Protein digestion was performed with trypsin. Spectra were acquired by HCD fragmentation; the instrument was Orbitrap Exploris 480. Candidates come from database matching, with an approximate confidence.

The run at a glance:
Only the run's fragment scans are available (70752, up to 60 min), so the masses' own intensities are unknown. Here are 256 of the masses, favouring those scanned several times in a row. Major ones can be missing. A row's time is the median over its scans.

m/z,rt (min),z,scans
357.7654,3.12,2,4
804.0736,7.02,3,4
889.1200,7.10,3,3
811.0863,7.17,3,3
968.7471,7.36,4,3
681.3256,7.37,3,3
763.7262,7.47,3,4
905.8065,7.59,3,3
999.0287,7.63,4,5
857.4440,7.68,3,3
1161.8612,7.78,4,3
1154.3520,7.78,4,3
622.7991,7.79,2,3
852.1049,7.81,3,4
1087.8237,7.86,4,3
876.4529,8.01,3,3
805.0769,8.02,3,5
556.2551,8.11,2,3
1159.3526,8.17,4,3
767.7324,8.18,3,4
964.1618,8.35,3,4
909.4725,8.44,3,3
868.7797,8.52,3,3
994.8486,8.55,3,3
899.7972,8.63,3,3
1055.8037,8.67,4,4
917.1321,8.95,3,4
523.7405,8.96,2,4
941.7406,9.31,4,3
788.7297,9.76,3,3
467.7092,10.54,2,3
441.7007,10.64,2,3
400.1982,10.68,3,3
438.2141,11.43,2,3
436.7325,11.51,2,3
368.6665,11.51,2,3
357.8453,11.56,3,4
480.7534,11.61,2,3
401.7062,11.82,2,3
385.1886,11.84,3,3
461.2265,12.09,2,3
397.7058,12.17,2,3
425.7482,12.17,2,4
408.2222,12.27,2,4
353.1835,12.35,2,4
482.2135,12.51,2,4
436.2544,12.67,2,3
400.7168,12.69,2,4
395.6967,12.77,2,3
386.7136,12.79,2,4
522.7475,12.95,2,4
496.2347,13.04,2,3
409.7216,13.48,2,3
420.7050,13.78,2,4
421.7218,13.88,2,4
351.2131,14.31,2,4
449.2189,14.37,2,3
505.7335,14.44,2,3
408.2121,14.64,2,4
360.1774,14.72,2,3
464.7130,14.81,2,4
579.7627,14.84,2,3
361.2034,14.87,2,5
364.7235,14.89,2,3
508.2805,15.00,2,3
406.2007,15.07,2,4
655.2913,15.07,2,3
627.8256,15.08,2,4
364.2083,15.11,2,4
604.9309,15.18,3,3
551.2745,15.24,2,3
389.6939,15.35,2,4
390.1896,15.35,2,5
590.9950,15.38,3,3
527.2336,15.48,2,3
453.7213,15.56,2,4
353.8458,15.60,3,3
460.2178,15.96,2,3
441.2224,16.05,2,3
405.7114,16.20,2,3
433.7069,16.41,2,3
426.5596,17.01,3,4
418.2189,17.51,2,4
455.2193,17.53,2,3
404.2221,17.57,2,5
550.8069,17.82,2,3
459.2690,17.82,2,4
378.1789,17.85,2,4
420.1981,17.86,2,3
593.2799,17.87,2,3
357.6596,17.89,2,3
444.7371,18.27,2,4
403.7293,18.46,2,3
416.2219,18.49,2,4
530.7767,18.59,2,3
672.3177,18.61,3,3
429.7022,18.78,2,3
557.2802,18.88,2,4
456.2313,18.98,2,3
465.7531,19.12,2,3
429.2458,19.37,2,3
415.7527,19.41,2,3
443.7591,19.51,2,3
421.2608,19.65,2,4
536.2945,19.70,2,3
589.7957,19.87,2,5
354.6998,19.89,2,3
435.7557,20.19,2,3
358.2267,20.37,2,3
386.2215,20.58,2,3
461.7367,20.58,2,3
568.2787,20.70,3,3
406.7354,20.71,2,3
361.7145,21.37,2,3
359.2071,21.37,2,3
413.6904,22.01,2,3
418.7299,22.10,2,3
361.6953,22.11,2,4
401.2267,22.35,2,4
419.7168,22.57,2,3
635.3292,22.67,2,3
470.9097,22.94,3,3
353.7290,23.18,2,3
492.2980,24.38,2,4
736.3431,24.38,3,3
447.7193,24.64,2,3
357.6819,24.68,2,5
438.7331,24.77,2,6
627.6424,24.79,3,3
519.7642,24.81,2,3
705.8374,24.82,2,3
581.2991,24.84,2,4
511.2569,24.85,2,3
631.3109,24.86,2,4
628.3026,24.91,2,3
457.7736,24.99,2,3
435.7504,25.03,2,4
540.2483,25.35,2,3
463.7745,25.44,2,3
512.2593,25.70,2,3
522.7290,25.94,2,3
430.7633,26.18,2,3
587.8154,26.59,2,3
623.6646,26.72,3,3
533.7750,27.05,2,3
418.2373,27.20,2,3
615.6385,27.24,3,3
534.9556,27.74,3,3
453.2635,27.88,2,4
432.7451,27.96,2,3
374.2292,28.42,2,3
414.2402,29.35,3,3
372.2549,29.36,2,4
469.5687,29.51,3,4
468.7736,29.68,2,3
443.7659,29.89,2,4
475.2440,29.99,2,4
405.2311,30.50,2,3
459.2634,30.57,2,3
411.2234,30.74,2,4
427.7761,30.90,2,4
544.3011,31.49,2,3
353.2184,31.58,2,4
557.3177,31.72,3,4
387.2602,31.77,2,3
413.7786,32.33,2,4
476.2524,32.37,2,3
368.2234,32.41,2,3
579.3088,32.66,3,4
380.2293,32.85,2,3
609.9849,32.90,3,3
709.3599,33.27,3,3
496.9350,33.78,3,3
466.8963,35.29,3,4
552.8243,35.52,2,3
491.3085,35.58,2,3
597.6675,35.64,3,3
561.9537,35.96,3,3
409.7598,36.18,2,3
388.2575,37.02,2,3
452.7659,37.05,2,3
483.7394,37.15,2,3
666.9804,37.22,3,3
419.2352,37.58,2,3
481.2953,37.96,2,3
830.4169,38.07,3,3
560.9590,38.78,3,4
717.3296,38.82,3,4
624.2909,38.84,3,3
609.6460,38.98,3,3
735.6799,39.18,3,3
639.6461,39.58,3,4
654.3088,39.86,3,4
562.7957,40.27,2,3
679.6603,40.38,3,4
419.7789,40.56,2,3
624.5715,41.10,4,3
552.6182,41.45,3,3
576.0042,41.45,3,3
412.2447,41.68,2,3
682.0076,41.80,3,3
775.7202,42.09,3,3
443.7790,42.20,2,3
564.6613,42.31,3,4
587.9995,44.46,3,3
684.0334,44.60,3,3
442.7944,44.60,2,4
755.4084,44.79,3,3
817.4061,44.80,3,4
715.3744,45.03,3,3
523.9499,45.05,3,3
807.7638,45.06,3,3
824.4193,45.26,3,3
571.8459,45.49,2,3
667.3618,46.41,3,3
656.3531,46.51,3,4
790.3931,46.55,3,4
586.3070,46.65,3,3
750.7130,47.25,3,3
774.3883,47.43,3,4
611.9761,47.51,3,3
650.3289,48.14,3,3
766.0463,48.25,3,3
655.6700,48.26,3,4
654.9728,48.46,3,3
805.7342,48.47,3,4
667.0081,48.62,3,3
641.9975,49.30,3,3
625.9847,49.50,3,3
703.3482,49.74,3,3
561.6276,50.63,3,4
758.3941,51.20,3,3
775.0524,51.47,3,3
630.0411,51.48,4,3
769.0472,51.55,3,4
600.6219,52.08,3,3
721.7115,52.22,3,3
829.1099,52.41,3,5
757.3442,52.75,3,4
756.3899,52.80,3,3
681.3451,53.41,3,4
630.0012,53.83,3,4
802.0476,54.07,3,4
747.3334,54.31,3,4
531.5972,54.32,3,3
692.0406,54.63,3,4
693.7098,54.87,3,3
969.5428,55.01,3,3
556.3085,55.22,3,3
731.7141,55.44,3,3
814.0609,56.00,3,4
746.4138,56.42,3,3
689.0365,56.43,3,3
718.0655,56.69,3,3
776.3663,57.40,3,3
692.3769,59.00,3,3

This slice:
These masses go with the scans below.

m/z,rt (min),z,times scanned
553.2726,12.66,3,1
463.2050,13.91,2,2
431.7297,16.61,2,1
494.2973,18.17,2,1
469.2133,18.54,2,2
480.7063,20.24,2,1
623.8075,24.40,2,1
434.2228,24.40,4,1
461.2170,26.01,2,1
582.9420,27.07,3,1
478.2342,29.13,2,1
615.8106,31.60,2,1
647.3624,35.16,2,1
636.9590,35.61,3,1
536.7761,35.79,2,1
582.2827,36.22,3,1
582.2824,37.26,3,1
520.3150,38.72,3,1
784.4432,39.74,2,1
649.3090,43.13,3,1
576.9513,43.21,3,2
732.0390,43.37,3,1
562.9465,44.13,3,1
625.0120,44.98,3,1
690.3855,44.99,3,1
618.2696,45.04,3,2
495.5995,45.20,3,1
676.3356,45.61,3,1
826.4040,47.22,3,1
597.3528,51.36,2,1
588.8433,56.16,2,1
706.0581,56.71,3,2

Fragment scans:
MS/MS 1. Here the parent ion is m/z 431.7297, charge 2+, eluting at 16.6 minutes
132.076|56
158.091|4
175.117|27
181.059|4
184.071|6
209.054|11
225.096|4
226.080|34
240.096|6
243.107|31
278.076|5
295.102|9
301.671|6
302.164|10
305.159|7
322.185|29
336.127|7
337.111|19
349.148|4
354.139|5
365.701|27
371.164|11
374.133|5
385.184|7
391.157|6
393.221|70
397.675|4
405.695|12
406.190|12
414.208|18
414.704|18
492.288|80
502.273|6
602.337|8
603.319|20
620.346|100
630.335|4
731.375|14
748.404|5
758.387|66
Marked peaks: 175.117 is y1 +R; 322.185 is y2 +F; 393.221 is y3 +A; 492.288 is y4 +V; 620.346 is y5 +Q; 748.404 is y6 +Q; 243.107 is b2 +NQ; 371.164 is b3 +Q; 158.091 is y1-NH3; 305.159 is y2-NH3; 603.319 is y5-NH3; 302.164 is y5-NH3 2+; 731.375 is y6-NH3; 225.096 is b2-H2O; 226.080 is b2-NH3; 354.139 is b3-NH3
Best candidate: NQQVAFR (very high, 99%)

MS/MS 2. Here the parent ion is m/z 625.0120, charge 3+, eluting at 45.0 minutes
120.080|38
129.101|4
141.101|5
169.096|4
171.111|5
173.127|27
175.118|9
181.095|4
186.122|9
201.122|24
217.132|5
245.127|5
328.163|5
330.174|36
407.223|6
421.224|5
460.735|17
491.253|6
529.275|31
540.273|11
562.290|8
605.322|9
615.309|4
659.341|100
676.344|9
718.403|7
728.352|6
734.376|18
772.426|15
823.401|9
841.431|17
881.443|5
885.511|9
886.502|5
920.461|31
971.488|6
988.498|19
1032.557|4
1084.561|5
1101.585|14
Marked peaks: 175.118 is y1 +R; 491.253 is y4 +SQT; 562.290 is y5 +A; 659.341 is y6 +P; 330.174 is y6 2+; 772.426 is y7 +L; 885.511 is y8 +I; 728.352 is b6; 841.431 is b7 +L; 421.224 is b7 2+; 988.498 is b8 +F; 1101.585 is b9 +I; 1084.561 is b9-NH3; 141.101 is int. PA-CO; 169.096 is int. PA; 120.080 is imm(F)
Best candidate: DKQLENLFILPASQTR (very high, 99%)

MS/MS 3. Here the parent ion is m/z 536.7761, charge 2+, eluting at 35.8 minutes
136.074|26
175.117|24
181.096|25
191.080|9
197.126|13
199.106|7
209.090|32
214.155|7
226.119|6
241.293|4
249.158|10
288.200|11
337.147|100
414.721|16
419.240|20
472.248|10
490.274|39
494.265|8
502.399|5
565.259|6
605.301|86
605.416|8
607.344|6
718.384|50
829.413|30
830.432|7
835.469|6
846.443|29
Marked peaks: 175.117 is y1 +R; 288.200 is y2 +L; 419.240 is y3 +M; 490.274 is y4 +A; 605.301 is y5 +D; 718.384 is y6 +L; 846.443 is y7 +Q; 472.248 is y8 2+ +P; 829.413 is y7-NH3; 414.721 is y7-H2O 2+; 209.090 is b2-H2O; 337.147 is b3-H2O; 565.259 is b5-H2O; 199.106 is a2; 226.119 is int. PQ
Best candidate: EPQLDAMLR (very high, 99%)

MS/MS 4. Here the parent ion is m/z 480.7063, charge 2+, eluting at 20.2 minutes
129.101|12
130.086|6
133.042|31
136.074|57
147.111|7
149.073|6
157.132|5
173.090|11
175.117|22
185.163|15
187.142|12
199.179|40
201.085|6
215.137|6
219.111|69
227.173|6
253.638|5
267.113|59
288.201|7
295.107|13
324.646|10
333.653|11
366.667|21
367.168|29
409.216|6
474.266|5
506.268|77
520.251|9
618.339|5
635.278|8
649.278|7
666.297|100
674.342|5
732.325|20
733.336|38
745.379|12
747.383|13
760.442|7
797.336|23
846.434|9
Marked peaks: 175.117 is y1 +R; 409.216 is y3 +YA; 506.268 is y4 +P; 253.638 is y4 2+; 666.297 is y5 +C[Carbamidomethyl]; 333.653 is y5 2+; 797.336 is y6 +M; 295.107 is b2 +YM; 267.113 is a2; 133.042 is imm(C(cam)); 136.074 is imm(Y)
Best candidate: YMC[Carbamidomethyl]PYAR (very high, 99%)

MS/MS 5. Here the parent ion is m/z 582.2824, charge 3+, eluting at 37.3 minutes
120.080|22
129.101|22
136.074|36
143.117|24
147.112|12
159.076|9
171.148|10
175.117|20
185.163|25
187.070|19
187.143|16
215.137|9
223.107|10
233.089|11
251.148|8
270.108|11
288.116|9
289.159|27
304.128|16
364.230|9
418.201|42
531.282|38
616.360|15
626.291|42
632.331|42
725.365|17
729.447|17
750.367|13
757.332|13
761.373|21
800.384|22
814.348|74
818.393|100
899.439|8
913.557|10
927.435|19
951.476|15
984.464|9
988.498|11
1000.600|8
Marked peaks: 175.117 is y1 +R; 289.159 is y3 +GG; 418.201 is y4 +E; 531.282 is y5 +L; 632.331 is y6 +T; 761.373 is y7 +E; 818.393 is y8 +G; 988.498 is y10 +GI; 251.148 is b2 +HL; 364.230 is b3 +I; 626.291 is b5 +M[Oxidation]D; 757.332 is b6 +M; 814.348 is b7 +G; 927.435 is b8 +I; 984.464 is b9 +G; 800.384 is y8-H2O; 899.439 is a8; 159.076 is int. GE-CO; 187.070 is int. GE; 187.143 is int. TL-CO; 215.137 is int. TL; 270.108 is int. GET-H2O; 288.116 is int. GET
Best candidate: HLIM[Oxidation]DMGIGETLEGGR (very high, 98%)

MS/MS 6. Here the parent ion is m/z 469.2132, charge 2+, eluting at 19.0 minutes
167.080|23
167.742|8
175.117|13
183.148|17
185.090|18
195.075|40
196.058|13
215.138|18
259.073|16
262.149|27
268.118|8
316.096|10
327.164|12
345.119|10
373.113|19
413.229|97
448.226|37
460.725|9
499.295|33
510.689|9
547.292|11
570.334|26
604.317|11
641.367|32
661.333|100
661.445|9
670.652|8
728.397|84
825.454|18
Marked peaks: 175.117 is y1 +R; 262.149 is y2 +S; 448.226 is y3 +W; 547.292 is y4 +V; 604.317 is y5 +G; 661.333 is y6 +G; 259.073 is b2-H2O; 316.096 is b3-H2O; 373.113 is b4-H2O
Best candidate: EM[Oxidation]GGVWSR (very high, 99%)

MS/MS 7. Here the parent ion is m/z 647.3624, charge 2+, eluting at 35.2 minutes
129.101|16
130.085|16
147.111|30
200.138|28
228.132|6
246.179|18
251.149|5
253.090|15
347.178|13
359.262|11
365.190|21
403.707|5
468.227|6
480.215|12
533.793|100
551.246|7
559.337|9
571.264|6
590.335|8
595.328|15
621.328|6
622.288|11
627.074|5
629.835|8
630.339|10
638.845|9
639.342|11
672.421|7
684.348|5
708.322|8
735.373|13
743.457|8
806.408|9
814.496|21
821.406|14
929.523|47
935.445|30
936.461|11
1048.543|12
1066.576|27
Marked peaks: 147.111 is y1 +K; 246.179 is y2 +V; 359.262 is y3 +L; 559.337 is y5 +AE; 672.421 is y6 +L; 743.457 is y7 +A; 814.496 is y8 +A; 929.523 is y9 +D; 1066.576 is y10 +H; 533.793 is y10 2+; 590.335 is y11 2+ +L; 228.132 is b2 +NL; 365.190 is b3 +H; 480.215 is b4 +D; 551.246 is b5 +A; 622.288 is b6 +A; 735.373 is b7 +L; 806.408 is b8 +A; 403.707 is b8 2+; 935.445 is b9 +E; 468.227 is b9 2+; 1048.543 is b10 +L; 129.101 is y1-H2O; 130.085 is y1-NH3; 347.178 is b3-H2O; 200.138 is a2; 638.845 is parent-NH3 2+; 251.149 is int. LH; 253.090 is int. HD; 639.342 is parent-NH3 2+ iso1
Best candidate: NLHDAALAELVK (very high, 99%)

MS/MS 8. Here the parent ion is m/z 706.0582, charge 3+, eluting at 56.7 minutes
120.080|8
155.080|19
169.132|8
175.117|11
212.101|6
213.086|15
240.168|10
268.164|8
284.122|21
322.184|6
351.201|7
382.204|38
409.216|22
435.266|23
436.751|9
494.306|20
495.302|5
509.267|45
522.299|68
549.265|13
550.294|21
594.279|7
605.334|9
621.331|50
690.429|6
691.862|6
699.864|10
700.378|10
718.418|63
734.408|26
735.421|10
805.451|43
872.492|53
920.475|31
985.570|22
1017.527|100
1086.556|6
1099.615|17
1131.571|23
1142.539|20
Marked peaks: 175.117 is y1 +R; 322.184 is y2 +F; 435.266 is y3 +L; 550.294 is y4 +D; 621.331 is y5 +A; 734.408 is y6 +L; 805.451 is y7 +A; 920.475 is y8 +D; 1017.527 is y9 +P; 509.267 is y9 2+; 1131.571 is y10 +N; 699.864 is y13 2+ +PGI; 409.216 is b4; 522.299 is b5 +I; 718.418 is b7 +PV; 872.492 is b9 +PG; 436.751 is b9 2+; 985.570 is b10 +I; 1099.615 is b11 +N; 691.862 is b14 2+ +PDA; 494.306 is a5; 700.378 is parent-NH3 3+; 155.080 is int. PG; 212.101 is int. NP; 213.086 is int. PD; 268.164 is int. PGI; 284.122 is int. PDA; 351.201 is int. PVPG; 382.204 is int. PGIN; 594.279 is int. PGINPD; 120.080 is imm(F)
Best candidate: LGTHIPVPGINPDALADLFR (very high, 99%)

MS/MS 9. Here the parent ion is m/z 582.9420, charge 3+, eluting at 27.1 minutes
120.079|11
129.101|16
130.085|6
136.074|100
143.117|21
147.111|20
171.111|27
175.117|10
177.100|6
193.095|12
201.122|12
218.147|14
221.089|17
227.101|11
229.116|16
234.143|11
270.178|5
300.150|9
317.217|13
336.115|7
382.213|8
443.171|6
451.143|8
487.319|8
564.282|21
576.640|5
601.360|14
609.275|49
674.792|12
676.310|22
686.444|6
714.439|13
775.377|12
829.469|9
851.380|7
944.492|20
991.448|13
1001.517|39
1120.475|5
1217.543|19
Marked peaks: 175.117 is y1 +R; 676.310 is y6; 775.377 is y7 +V; 991.448 is y9 +SE; 1217.543 is y11 +PE; 609.275 is y11 2+; 674.792 is y12 2+ +M; 171.111 is b2 +VA; 270.178 is b3 +V; 143.117 is a2; 201.122 is int. VE-CO; 227.101 is int. PE; 229.116 is int. VE; 300.150 is int. AVE; 443.171 is int. PESE; 136.074 is imm(Y)
Best candidate: VAVEMPESEVGGSHYR (very high, 99%)

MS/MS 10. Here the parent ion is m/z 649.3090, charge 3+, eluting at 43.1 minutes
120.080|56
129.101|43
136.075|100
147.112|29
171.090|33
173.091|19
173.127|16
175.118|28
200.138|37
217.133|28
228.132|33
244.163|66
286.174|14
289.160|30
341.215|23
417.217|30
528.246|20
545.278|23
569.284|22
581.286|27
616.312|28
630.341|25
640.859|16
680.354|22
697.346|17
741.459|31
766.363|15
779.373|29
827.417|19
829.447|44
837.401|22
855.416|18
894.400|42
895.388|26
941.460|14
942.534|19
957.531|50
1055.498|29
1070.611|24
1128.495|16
Marked peaks: nothing assigned
Best candidate: unknown

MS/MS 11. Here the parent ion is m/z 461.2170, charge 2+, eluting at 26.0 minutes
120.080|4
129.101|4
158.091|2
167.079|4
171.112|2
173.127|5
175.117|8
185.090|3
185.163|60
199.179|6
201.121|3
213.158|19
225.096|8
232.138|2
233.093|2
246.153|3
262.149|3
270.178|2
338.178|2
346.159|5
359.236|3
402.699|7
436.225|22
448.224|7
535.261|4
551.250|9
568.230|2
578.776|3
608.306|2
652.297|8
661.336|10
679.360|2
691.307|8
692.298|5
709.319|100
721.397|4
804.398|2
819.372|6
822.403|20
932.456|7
Against scan 6, the neutral mass is about 15.99 Da lighter. Recurring here: scan 6's y1, y2, y3 and y6.
Marked peaks: 175.117 is y1 +R; 262.149 is y2 +S; 448.224 is y3 +W; 661.336 is y6 +GGV; 158.091 is y1-NH3; 233.093 is a2
Best candidate: EMGGVWSR (high, 90%)

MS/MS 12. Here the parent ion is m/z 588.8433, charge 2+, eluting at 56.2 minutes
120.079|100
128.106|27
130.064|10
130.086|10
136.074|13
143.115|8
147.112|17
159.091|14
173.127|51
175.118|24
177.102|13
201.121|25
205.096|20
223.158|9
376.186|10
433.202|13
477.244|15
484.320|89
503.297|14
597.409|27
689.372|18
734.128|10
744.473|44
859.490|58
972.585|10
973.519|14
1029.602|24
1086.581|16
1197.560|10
Marked peaks: 175.118 is y1 +R; 484.320 is y4 +PLV; 597.409 is y5 +I; 744.473 is y6 +F; 859.490 is y7 +D; 972.585 is y8 +L; 1029.602 is y9 +G; 205.096 is b2 +FG; 433.202 is b4 +LD; 177.102 is a2; 376.186 is int. LDF; 120.079 is imm(F)
Best candidate: FGLDFIPLVR (very high, 99%)

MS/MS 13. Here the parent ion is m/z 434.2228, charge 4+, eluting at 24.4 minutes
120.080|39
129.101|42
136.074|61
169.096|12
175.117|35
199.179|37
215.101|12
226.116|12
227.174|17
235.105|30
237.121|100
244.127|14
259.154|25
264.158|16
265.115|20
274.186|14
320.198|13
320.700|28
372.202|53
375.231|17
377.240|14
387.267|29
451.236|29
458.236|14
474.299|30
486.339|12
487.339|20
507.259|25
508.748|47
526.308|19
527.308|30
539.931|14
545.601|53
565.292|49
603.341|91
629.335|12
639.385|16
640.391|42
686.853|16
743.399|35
Marked peaks: 175.117 is y1 +R; 259.154 is y4 2+ +E[Methyl]KA; 743.399 is y6 +PE; 372.202 is y6 2+; 451.236 is y8 2+ +SA; 508.748 is y9 2+ +D; 565.292 is y10 2+ +I; 629.335 is y11 2+ +K; 686.853 is y12 2+ +D; 458.236 is y12 3+; 507.259 is y13 3+ +F; 545.601 is y14 3+ +D; 215.101 is b2 +VD; 120.080 is imm(F)
Best candidate: VDFDKIDSAPEE[Methyl]KAR (low, 40%) or VDFDKIDSAPEEK[Methyl]AR (very low, 25%) or VDFDKIDSAPE[Methyl]EKAR (very low, 20%)
The site of the modification is ambiguous.

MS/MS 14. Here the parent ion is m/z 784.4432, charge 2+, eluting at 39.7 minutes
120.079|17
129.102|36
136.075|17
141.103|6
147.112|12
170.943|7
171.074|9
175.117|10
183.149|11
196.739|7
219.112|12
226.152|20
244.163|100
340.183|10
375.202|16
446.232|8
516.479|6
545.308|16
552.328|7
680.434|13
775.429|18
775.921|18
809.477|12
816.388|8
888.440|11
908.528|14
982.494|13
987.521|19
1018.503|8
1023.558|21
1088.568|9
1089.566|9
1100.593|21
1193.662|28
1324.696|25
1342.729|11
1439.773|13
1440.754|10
Marked peaks: 147.112 is y1 +K; 244.163 is y2 +P; 375.202 is y3 +M; 446.232 is y4 +A; 545.308 is y5 +V; 888.440 is y8 +EVD; 987.521 is y9 +V; 1100.593 is y10 +I; 1342.729 is y12 +LE; 1439.773 is y13 +P; 226.152 is b2 +KP; 680.434 is b6; 809.477 is b7 +E; 908.528 is b8 +V; 1023.558 is b9 +D; 1193.662 is b11 +VA; 1324.696 is b12 +M; 129.102 is y1-H2O; 775.429 is parent-H2O 2+; 775.921 is parent-NH3 2+; 340.183 is int. PLE
Best candidate: KPLEIVEVDVAMPK (very high, 99%)

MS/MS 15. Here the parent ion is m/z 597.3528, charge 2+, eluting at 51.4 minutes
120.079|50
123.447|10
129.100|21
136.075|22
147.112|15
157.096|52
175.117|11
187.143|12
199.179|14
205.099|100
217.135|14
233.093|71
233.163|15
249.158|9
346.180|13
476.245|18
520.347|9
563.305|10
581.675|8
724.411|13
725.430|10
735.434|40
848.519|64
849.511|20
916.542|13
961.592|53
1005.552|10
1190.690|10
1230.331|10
Marked peaks: 147.112 is y1 +K; 520.347 is y4 +FLI; 735.434 is y6 +SQ; 848.519 is y7 +L; 961.592 is y8 +I; 233.093 is b2 +TM; 346.180 is b3 +I; 129.100 is y1-H2O; 205.099 is a2; 476.245 is int. LSQF; 120.079 is imm(F)
Best candidate: TMILSQFLIK (very high, 99%)

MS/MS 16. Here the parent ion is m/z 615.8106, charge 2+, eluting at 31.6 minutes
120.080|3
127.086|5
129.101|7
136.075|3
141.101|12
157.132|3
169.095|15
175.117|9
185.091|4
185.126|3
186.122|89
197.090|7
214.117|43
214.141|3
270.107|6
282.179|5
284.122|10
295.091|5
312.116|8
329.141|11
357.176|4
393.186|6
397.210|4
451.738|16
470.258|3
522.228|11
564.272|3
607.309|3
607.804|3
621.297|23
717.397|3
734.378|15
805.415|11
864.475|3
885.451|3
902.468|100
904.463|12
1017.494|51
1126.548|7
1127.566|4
Marked peaks: 175.117 is y1 +R; 393.186 is y3 +M[Oxidation]A; 522.228 is y4 +E; 621.297 is y5 +V; 734.378 is y6 +L; 805.415 is y7 +A; 902.468 is y8 +P; 451.738 is y8 2+; 1017.494 is y9 +D; 214.117 is b2 +NV; 329.141 is b3 +D; 197.090 is b2-NH3; 312.116 is b3-NH3; 186.122 is a2; 141.101 is int. PA-CO; 157.132 is int. AL-CO; 169.095 is int. PA; 185.126 is int. AL; 282.179 is int. PAL; 284.122 is int. DPA
Best candidate: NVDPALVEM[Oxidation]AR (high, 85%) or NVDPALVEMSR (very low, 5%)
The evidence is split between these peptides.

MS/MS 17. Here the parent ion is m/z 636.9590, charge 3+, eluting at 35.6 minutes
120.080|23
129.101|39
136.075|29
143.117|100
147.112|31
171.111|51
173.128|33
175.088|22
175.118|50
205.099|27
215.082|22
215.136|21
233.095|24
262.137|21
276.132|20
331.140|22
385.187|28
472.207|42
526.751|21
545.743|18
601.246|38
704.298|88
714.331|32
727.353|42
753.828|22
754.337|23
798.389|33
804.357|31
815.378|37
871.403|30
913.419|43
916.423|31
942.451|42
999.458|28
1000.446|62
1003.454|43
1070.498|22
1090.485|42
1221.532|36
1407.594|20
Marked peaks: 175.118 is y1 +R; 472.207 is y3 +HC[Carbamidomethyl]; 601.246 is y4 +E; 714.331 is y5 +L; 815.378 is y6 +T; 916.423 is y7 +T; 1003.454 is y8 +S; 1090.485 is y9 +S; 545.743 is y9 2+; 1221.532 is y10 +M; 1407.594 is y12 +GE; 704.298 is y12 2+; 753.828 is y13 2+ +V; 804.357 is y14 2+ +T; 171.111 is b2 +GL; 385.187 is b4-H2O; 143.117 is a2; 205.099 is int. MT-CO; 215.082 is int. MT-H2O; 215.136 is int. TL; 233.095 is int. MT; 754.337 is y13 2+ iso1
Best candidate: GLMTVGEMSSTTLEHC[Carbamidomethyl]R (very high, 99%)

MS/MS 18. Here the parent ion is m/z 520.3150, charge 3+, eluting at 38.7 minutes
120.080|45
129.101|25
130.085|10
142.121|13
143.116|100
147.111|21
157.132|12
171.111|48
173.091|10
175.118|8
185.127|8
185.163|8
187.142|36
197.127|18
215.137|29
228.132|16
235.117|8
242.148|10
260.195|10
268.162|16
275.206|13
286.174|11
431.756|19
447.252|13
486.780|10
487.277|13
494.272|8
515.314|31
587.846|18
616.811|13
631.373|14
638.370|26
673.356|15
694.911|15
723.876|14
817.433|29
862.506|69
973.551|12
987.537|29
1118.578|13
Marked peaks: 147.111 is y1 +K; 260.195 is y2 +L; 515.314 is y5 +PAS; 862.506 is y8 +PHL; 431.756 is y8 2+; 587.846 is y11 2+ +AIQ; 638.370 is y12 2+ +T; 694.911 is y13 2+ +L; 171.111 is b2 +AV; 129.101 is y1-H2O; 130.085 is y1-NH3; 486.780 is y9-H2O 2+; 487.277 is y9-NH3 2+; 143.116 is a2; 157.132 is int. AI-CO; 173.091 is int. TA; 185.127 is int. AI; 187.142 is int. LT-CO; 197.127 is int. LT-H2O; 215.137 is int. LT; 235.117 is int. PH; 242.148 is int. IQ; 268.162 is int. LTA-H2O; 286.174 is int. LTA
Best candidate: AVLTAIQPHLPASLK (very high, 99%)

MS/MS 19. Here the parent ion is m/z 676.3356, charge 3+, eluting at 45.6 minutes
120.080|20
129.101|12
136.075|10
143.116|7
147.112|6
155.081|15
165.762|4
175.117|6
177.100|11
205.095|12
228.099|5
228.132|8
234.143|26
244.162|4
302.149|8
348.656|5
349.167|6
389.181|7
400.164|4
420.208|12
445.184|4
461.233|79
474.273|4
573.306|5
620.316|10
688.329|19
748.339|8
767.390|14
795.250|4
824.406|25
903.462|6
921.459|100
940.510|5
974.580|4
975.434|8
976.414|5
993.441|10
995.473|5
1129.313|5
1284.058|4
Marked peaks: 147.112 is y1 +K; 234.143 is y2 +S; 349.167 is y3 +D; 420.208 is y4 +A; 620.316 is y6 +SI; 767.390 is y7 +F; 824.406 is y8 +G; 921.459 is y9 +P; 461.233 is y9 2+; 205.095 is b2 +GF; 748.339 is b7; 993.441 is b10 +STG; 129.101 is y1-H2O; 302.149 is y6-NH3 2+; 903.462 is y9-H2O; 975.434 is b10-H2O; 976.414 is b10-NH3; 177.100 is a2; 155.081 is int. PG; 228.132 is int. VQ; 389.181 is int. PGFS; 445.184 is int. VQC[Carbamidomethyl]G; 120.080 is imm(F)
Best candidate: GFVQC[Carbamidomethyl]GVSTGIPGFSIADSK (very high, 99%)

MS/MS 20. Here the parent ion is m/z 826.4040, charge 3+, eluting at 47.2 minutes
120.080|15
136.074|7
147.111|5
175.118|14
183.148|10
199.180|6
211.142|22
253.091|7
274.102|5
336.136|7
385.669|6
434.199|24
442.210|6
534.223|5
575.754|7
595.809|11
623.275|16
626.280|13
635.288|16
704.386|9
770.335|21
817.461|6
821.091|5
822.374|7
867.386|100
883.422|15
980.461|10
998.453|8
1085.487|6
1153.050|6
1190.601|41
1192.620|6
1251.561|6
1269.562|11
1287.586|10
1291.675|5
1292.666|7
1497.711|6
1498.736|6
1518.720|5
Marked peaks: 175.118 is y1 +R; 534.223 is y4 +DED; 336.136 is y5 2+ +H; 385.669 is y6 2+ +V; 867.386 is y7 +P; 434.199 is y7 2+; 980.461 is y8 +I; 1190.601 is y10 +PL; 595.809 is y10 2+; 1291.675 is y11 +T; 253.091 is b2 +HD; 623.275 is b5 +LQE; 770.335 is b6 +F; 883.422 is b7 +I; 442.210 is b7 2+; 998.453 is b8 +D; 1085.487 is b9 +S; 1287.586 is b11 +TT; 1497.711 is b13 +PL; 1269.562 is b11-H2O; 635.288 is b11-H2O 2+; 183.148 is int. PL-CO; 211.142 is int. PL; 120.080 is imm(F)
Best candidate: HDLQEFIDSTTPLIPVHDEDR (very high, 99%)

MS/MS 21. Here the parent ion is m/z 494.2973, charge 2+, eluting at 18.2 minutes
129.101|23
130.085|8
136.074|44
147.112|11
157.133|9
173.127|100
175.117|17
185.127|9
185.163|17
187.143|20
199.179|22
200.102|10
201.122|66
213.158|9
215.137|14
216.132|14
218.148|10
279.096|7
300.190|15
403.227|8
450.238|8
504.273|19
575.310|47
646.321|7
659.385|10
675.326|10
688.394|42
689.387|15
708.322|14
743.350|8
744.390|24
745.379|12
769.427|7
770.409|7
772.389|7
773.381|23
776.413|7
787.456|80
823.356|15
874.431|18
Marked peaks: 147.112 is y1 +K; 218.148 is y2 +A; 403.227 is y5 +GGA; 504.273 is y6 +T; 575.310 is y7 +A; 688.394 is y8 +L; 787.456 is y9 +V; 201.122 is b2 +TV; 300.190 is b3 +V; 129.101 is y1-H2O; 130.085 is y1-NH3; 173.127 is a2; 157.133 is int. LA-CO; 185.127 is int. LA; 185.163 is int. VL-CO; 200.102 is int. GAA; 213.158 is int. VL
Best candidate: TVVLATGGAAK (very high, 99%)

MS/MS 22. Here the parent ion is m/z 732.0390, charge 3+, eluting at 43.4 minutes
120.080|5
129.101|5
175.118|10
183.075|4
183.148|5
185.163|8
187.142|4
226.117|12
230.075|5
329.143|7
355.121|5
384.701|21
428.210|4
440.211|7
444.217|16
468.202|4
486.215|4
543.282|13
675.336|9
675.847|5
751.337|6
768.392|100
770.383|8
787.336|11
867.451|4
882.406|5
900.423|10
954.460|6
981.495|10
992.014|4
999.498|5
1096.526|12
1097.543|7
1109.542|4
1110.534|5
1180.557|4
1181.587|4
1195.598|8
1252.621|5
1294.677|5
Marked peaks: 175.118 is y1 +R; 444.217 is y4 +GPD; 543.282 is y5 +V; 768.392 is y7 +PQ; 384.701 is y7 2+; 867.451 is y8 +V; 981.495 is y9 +N; 1096.526 is y10 +D; 1195.598 is y11 +V; 1294.677 is y12 +V; 486.215 is b5; 787.336 is b8 +DSV; 900.423 is b9 +I; 999.498 is b10 +V; 183.075 is b2-H2O; 355.121 is b4-H2O; 468.202 is b5-H2O; 882.406 is b9-H2O; 1097.543 is parent 2+; 226.117 is int. PQ; 230.075 is int. DN; 329.143 is int. VDN; 428.210 is int. VVDN
Best candidate: EADGIDSVIVVDNVPQVGPDR (very high, 99%)

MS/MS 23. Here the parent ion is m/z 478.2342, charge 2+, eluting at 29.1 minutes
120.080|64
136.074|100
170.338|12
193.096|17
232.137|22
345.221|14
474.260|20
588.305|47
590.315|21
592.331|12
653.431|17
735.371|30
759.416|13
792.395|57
Marked peaks: 232.137 is y2 +GR; 345.221 is y3 +I; 474.260 is y4 +E; 588.305 is y5 +N; 735.371 is y6 +F; 792.395 is y7 +G; 193.096 is a2; 120.080 is imm(F); 136.074 is imm(Y)
Best candidate: YGFNEIGR (very high, 99%)

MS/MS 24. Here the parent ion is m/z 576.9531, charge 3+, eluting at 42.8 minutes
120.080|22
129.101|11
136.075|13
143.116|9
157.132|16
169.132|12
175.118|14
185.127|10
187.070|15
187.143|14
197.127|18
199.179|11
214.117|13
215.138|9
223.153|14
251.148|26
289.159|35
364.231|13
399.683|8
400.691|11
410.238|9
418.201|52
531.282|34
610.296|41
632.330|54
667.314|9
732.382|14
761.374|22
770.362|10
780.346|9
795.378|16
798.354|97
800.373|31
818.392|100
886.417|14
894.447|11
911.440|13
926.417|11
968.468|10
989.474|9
Relative to scan 5, this peptide measures about 15.99 Da lighter. Shared peaks include that scan's b3, y1, y3, y4, y5, y6, y7 and y8. Shifted by that mass: that scan's b5 to 610.296, b7 to 798.354, b8 to 911.440, b9 to 968.468.
Marked peaks: 175.118 is y1 +R; 289.159 is y3 +GG; 418.201 is y4 +E; 531.282 is y5 +L; 632.330 is y6 +T; 761.374 is y7 +E; 818.392 is y8 +G; 251.148 is b2 +HL; 364.231 is b3 +I; 610.296 is b5 +MD; 798.354 is b7 +MG; 399.683 is b7 2+; 911.440 is b8 +I; 968.468 is b9 +G; 400.691 is y8-H2O 2+; 780.346 is b7-H2O; 223.153 is a2; 770.362 is a7; 187.070 is int. GE; 187.143 is int. TL-CO; 197.127 is int. TL-H2O; 215.138 is int. TL
Best candidate: HLIMDMGIGETLEGGR (very high, 99%)

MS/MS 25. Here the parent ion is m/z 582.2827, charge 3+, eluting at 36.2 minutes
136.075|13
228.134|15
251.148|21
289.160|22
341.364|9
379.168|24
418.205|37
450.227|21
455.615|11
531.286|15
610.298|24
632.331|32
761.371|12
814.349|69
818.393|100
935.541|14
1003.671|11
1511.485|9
Same precursor as scan 5. A modification may sit on another residue here, which would move the fragments between the two sites. Shared peaks include scan 5's b2, b7, y3, y4, y5, y6, y7 and y8.
Marked peaks: 289.160 is y3 +GGR; 418.205 is y4 +E; 531.286 is y5 +L; 632.331 is y6 +T; 761.371 is y7 +E; 818.393 is y8 +G; 251.148 is b2 +HL; 610.298 is b5 +IMD; 379.168 is b6 2+ +M[Oxidation]; 814.349 is b7 +G; 228.134 is int. GIG
Best candidate: HLIMDM[Oxidation]GIGETLEGGR (high, 95%)

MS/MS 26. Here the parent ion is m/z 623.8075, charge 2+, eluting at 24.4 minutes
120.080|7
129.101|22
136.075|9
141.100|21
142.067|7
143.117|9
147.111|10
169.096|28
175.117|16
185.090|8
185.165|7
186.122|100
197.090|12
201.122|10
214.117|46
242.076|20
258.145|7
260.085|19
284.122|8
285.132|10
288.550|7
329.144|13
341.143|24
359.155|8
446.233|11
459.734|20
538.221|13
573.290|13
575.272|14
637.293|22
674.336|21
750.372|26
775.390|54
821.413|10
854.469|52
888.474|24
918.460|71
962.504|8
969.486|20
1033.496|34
Marked peaks: 175.117 is y1 +R; 538.221 is y4 +EM[Oxidation]S; 637.293 is y5 +V; 750.372 is y6 +L; 821.413 is y7 +A; 918.460 is y8 +P; 459.734 is y8 2+; 1033.496 is y9 +D; 214.117 is b2 +NV; 329.144 is b3 +D; 573.290 is y5-CH4SO; 854.469 is y8-CH4SO; 969.486 is y9-CH4SO; 197.090 is b2-NH3; 186.122 is a2; 141.100 is int. PA-CO; 169.096 is int. PA; 284.122 is int. DPA
Best candidate: NVDPALVEM[Oxidation]SR (very high, 99%)

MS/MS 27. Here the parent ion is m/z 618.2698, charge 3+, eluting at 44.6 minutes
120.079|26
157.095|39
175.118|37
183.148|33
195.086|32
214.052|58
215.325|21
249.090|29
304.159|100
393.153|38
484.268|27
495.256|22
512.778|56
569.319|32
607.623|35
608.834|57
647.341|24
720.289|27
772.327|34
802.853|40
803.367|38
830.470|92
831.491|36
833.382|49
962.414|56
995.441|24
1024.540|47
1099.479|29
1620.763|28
Marked peaks: 175.118 is y1 +R; 304.159 is y2 +E; 720.289 is y5 +DWD; 833.382 is y6 +L; 962.414 is y7 +E; 1099.479 is y8 +H; 802.853 is y12 2+; 249.090 is b2 +TM[Oxidation]; 393.153 is int. MFN; 120.079 is imm(F)
Best candidate: TM[Oxidation]MFNIHELDWDER (very high, 99%)

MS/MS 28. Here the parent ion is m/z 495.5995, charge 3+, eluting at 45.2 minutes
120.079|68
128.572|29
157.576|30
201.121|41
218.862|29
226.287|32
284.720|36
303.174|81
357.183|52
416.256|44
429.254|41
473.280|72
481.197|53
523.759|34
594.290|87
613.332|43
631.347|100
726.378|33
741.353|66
Marked peaks: 303.174 is y3 +GAR; 416.256 is y4 +L; 473.280 is y5 +G; 631.347 is y7 +GT; 481.197 is b4; 594.290 is b5 +I; 741.353 is b6 +F; 613.332 is y7-H2O; 201.121 is a2; 120.079 is imm(F)
Best candidate: DIHDIFLGTGLGAR (very high, 99%)

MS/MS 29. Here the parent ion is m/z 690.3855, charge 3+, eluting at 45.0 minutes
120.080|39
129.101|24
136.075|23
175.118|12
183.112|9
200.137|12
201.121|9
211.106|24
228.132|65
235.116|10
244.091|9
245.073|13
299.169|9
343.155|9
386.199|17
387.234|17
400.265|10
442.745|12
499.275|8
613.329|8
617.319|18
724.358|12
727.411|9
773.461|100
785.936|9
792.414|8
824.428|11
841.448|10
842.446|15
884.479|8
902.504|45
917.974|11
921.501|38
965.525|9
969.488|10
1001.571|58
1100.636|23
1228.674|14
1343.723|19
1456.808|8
Marked peaks: 400.265 is y3 +RPK; 773.461 is y6 +PYI; 387.234 is y6 2+; 902.504 is y7 +E; 1001.571 is y8 +V; 1100.636 is y9 +V; 1343.723 is y11 +DQ; 1456.808 is y12 +I; 785.936 is y13 2+ +N; 921.501 is y16 2+ +SAL; 228.132 is b2 +VQ; 386.199 is b4 +SA; 499.275 is b5 +L; 613.329 is b6 +N; 841.448 is b8 +ID; 969.488 is b9 +Q; 129.101 is y1-H2O; 884.479 is y7-H2O; 442.745 is y7-H2O 2+; 211.106 is b2-NH3; 200.137 is a2; 244.091 is int. DQ; 299.169 is int. ALN; 136.075 is imm(Y)
Best candidate: VQSALNIDQVVEPYIRPK (very high, 99%)

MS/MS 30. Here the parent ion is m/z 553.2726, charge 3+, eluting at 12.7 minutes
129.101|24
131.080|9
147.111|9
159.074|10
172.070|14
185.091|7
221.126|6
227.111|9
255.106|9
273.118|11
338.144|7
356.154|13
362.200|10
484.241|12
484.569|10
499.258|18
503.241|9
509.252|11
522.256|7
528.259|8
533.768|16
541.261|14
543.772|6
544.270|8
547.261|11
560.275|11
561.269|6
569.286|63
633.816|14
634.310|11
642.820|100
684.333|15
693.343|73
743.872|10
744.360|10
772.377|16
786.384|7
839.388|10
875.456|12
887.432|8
Marked peaks: 147.111 is y1 +K; 362.200 is y3 +SQ; 499.258 is y4 +H; 839.388 is y7 +PQD; 533.768 is y9 2+ +AR; 569.286 is y10 2+ +A; 642.820 is y11 2+ +F; 693.343 is y12 2+ +T; 743.872 is y13 2+ +T; 772.377 is y14 2+ +G; 172.070 is b3 +GGG; 273.118 is b4 +T; 129.101 is y1-H2O; 560.275 is y10-H2O 2+; 633.816 is y11-H2O 2+; 634.310 is y11-NH3 2+; 684.333 is y12-H2O 2+; 255.106 is b4-H2O; 356.154 is b5-H2O; 547.261 is parent-H2O 3+; 131.080 is int. GT-CO; 159.074 is int. GT
Best candidate: GGGTTFAARPQDHSQK (very high, 99%)

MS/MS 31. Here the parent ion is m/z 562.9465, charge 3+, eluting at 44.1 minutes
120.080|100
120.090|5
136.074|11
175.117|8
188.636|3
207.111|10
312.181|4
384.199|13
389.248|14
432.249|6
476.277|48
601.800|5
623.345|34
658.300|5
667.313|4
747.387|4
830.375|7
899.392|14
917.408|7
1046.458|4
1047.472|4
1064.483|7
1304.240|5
Marked peaks: 175.117 is y1 +R; 389.248 is y3 +TL; 476.277 is y4 +S; 623.345 is y5 +F; 312.181 is y5 2+; 384.199 is b3 +FVH; 667.313 is b6 +PEG; 830.375 is b7 +Y; 917.408 is b8 +S; 1064.483 is b9 +F; 899.392 is b8-H2O; 1046.458 is b9-H2O; 120.080 is imm(F); 136.074 is imm(Y)
Best candidate: FVHPEGYSFFSTLR (very high, 99%)

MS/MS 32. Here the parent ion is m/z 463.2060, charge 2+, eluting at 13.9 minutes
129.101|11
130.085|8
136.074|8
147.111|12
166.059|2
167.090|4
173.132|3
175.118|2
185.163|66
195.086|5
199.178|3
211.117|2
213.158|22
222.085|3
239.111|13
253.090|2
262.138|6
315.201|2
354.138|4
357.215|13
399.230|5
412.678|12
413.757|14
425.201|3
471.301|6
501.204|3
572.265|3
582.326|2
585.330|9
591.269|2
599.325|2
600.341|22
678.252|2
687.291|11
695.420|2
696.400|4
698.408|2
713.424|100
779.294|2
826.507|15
Marked peaks: 147.111 is y1 +K; 262.138 is y2 +D; 425.201 is y3 +Y; 572.265 is y4 +F; 687.291 is y5 +D; 412.678 is y6 2+ +H; 239.111 is b2 +TH; 354.138 is b3 +D; 501.204 is b4 +F; 779.294 is b6 +YD; 129.101 is y1-H2O; 130.085 is y1-NH3; 211.117 is a2; 136.074 is imm(Y)
Best candidate: THDFYDK (very high, 99%)

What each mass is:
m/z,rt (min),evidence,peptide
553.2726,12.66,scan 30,GGGTTFAARPQDHSQK
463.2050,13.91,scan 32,THDFYDK
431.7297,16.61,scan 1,NQQVAFR
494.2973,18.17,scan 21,TVVLATGGAAK
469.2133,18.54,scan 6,EM[Oxidation]GGVWSR
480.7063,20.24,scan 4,YMC[Carbamidomethyl]PYAR
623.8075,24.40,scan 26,NVDPALVEM[Oxidation]SR
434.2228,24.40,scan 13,VDFDKIDSAPEE[Methyl]KAR (site uncertain)
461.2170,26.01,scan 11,EMGGVWSR
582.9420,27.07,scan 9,VAVEMPESEVGGSHYR
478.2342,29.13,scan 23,YGFNEIGR
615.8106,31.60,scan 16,NVDPALVEM[Oxidation]AR
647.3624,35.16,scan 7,NLHDAALAELVK
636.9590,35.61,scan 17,GLMTVGEMSSTTLEHC[Carbamidomethyl]R
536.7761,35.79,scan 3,EPQLDAMLR
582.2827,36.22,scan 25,HLIMDM[Oxidation]GIGETLEGGR
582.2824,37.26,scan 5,HLIM[Oxidation]DMGIGETLEGGR
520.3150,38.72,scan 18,AVLTAIQPHLPASLK
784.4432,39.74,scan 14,KPLEIVEVDVAMPK
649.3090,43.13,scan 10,unlabelled
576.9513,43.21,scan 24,HLIMDMGIGETLEGGR
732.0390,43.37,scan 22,EADGIDSVIVVDNVPQVGPDR
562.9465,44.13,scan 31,FVHPEGYSFFSTLR
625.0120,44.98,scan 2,DKQLENLFILPASQTR
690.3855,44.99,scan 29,VQSALNIDQVVEPYIRPK
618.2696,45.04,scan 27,TM[Oxidation]MFNIHELDWDER
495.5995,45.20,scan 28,DIHDIFLGTGLGAR
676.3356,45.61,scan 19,GFVQC[Carbamidomethyl]GVSTGIPGFSIADSK
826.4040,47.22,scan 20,HDLQEFIDSTTPLIPVHDEDR
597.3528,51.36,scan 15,TMILSQFLIK
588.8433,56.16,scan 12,FGLDFIPLVR
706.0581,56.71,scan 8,LGTHIPVPGINPDALADLFR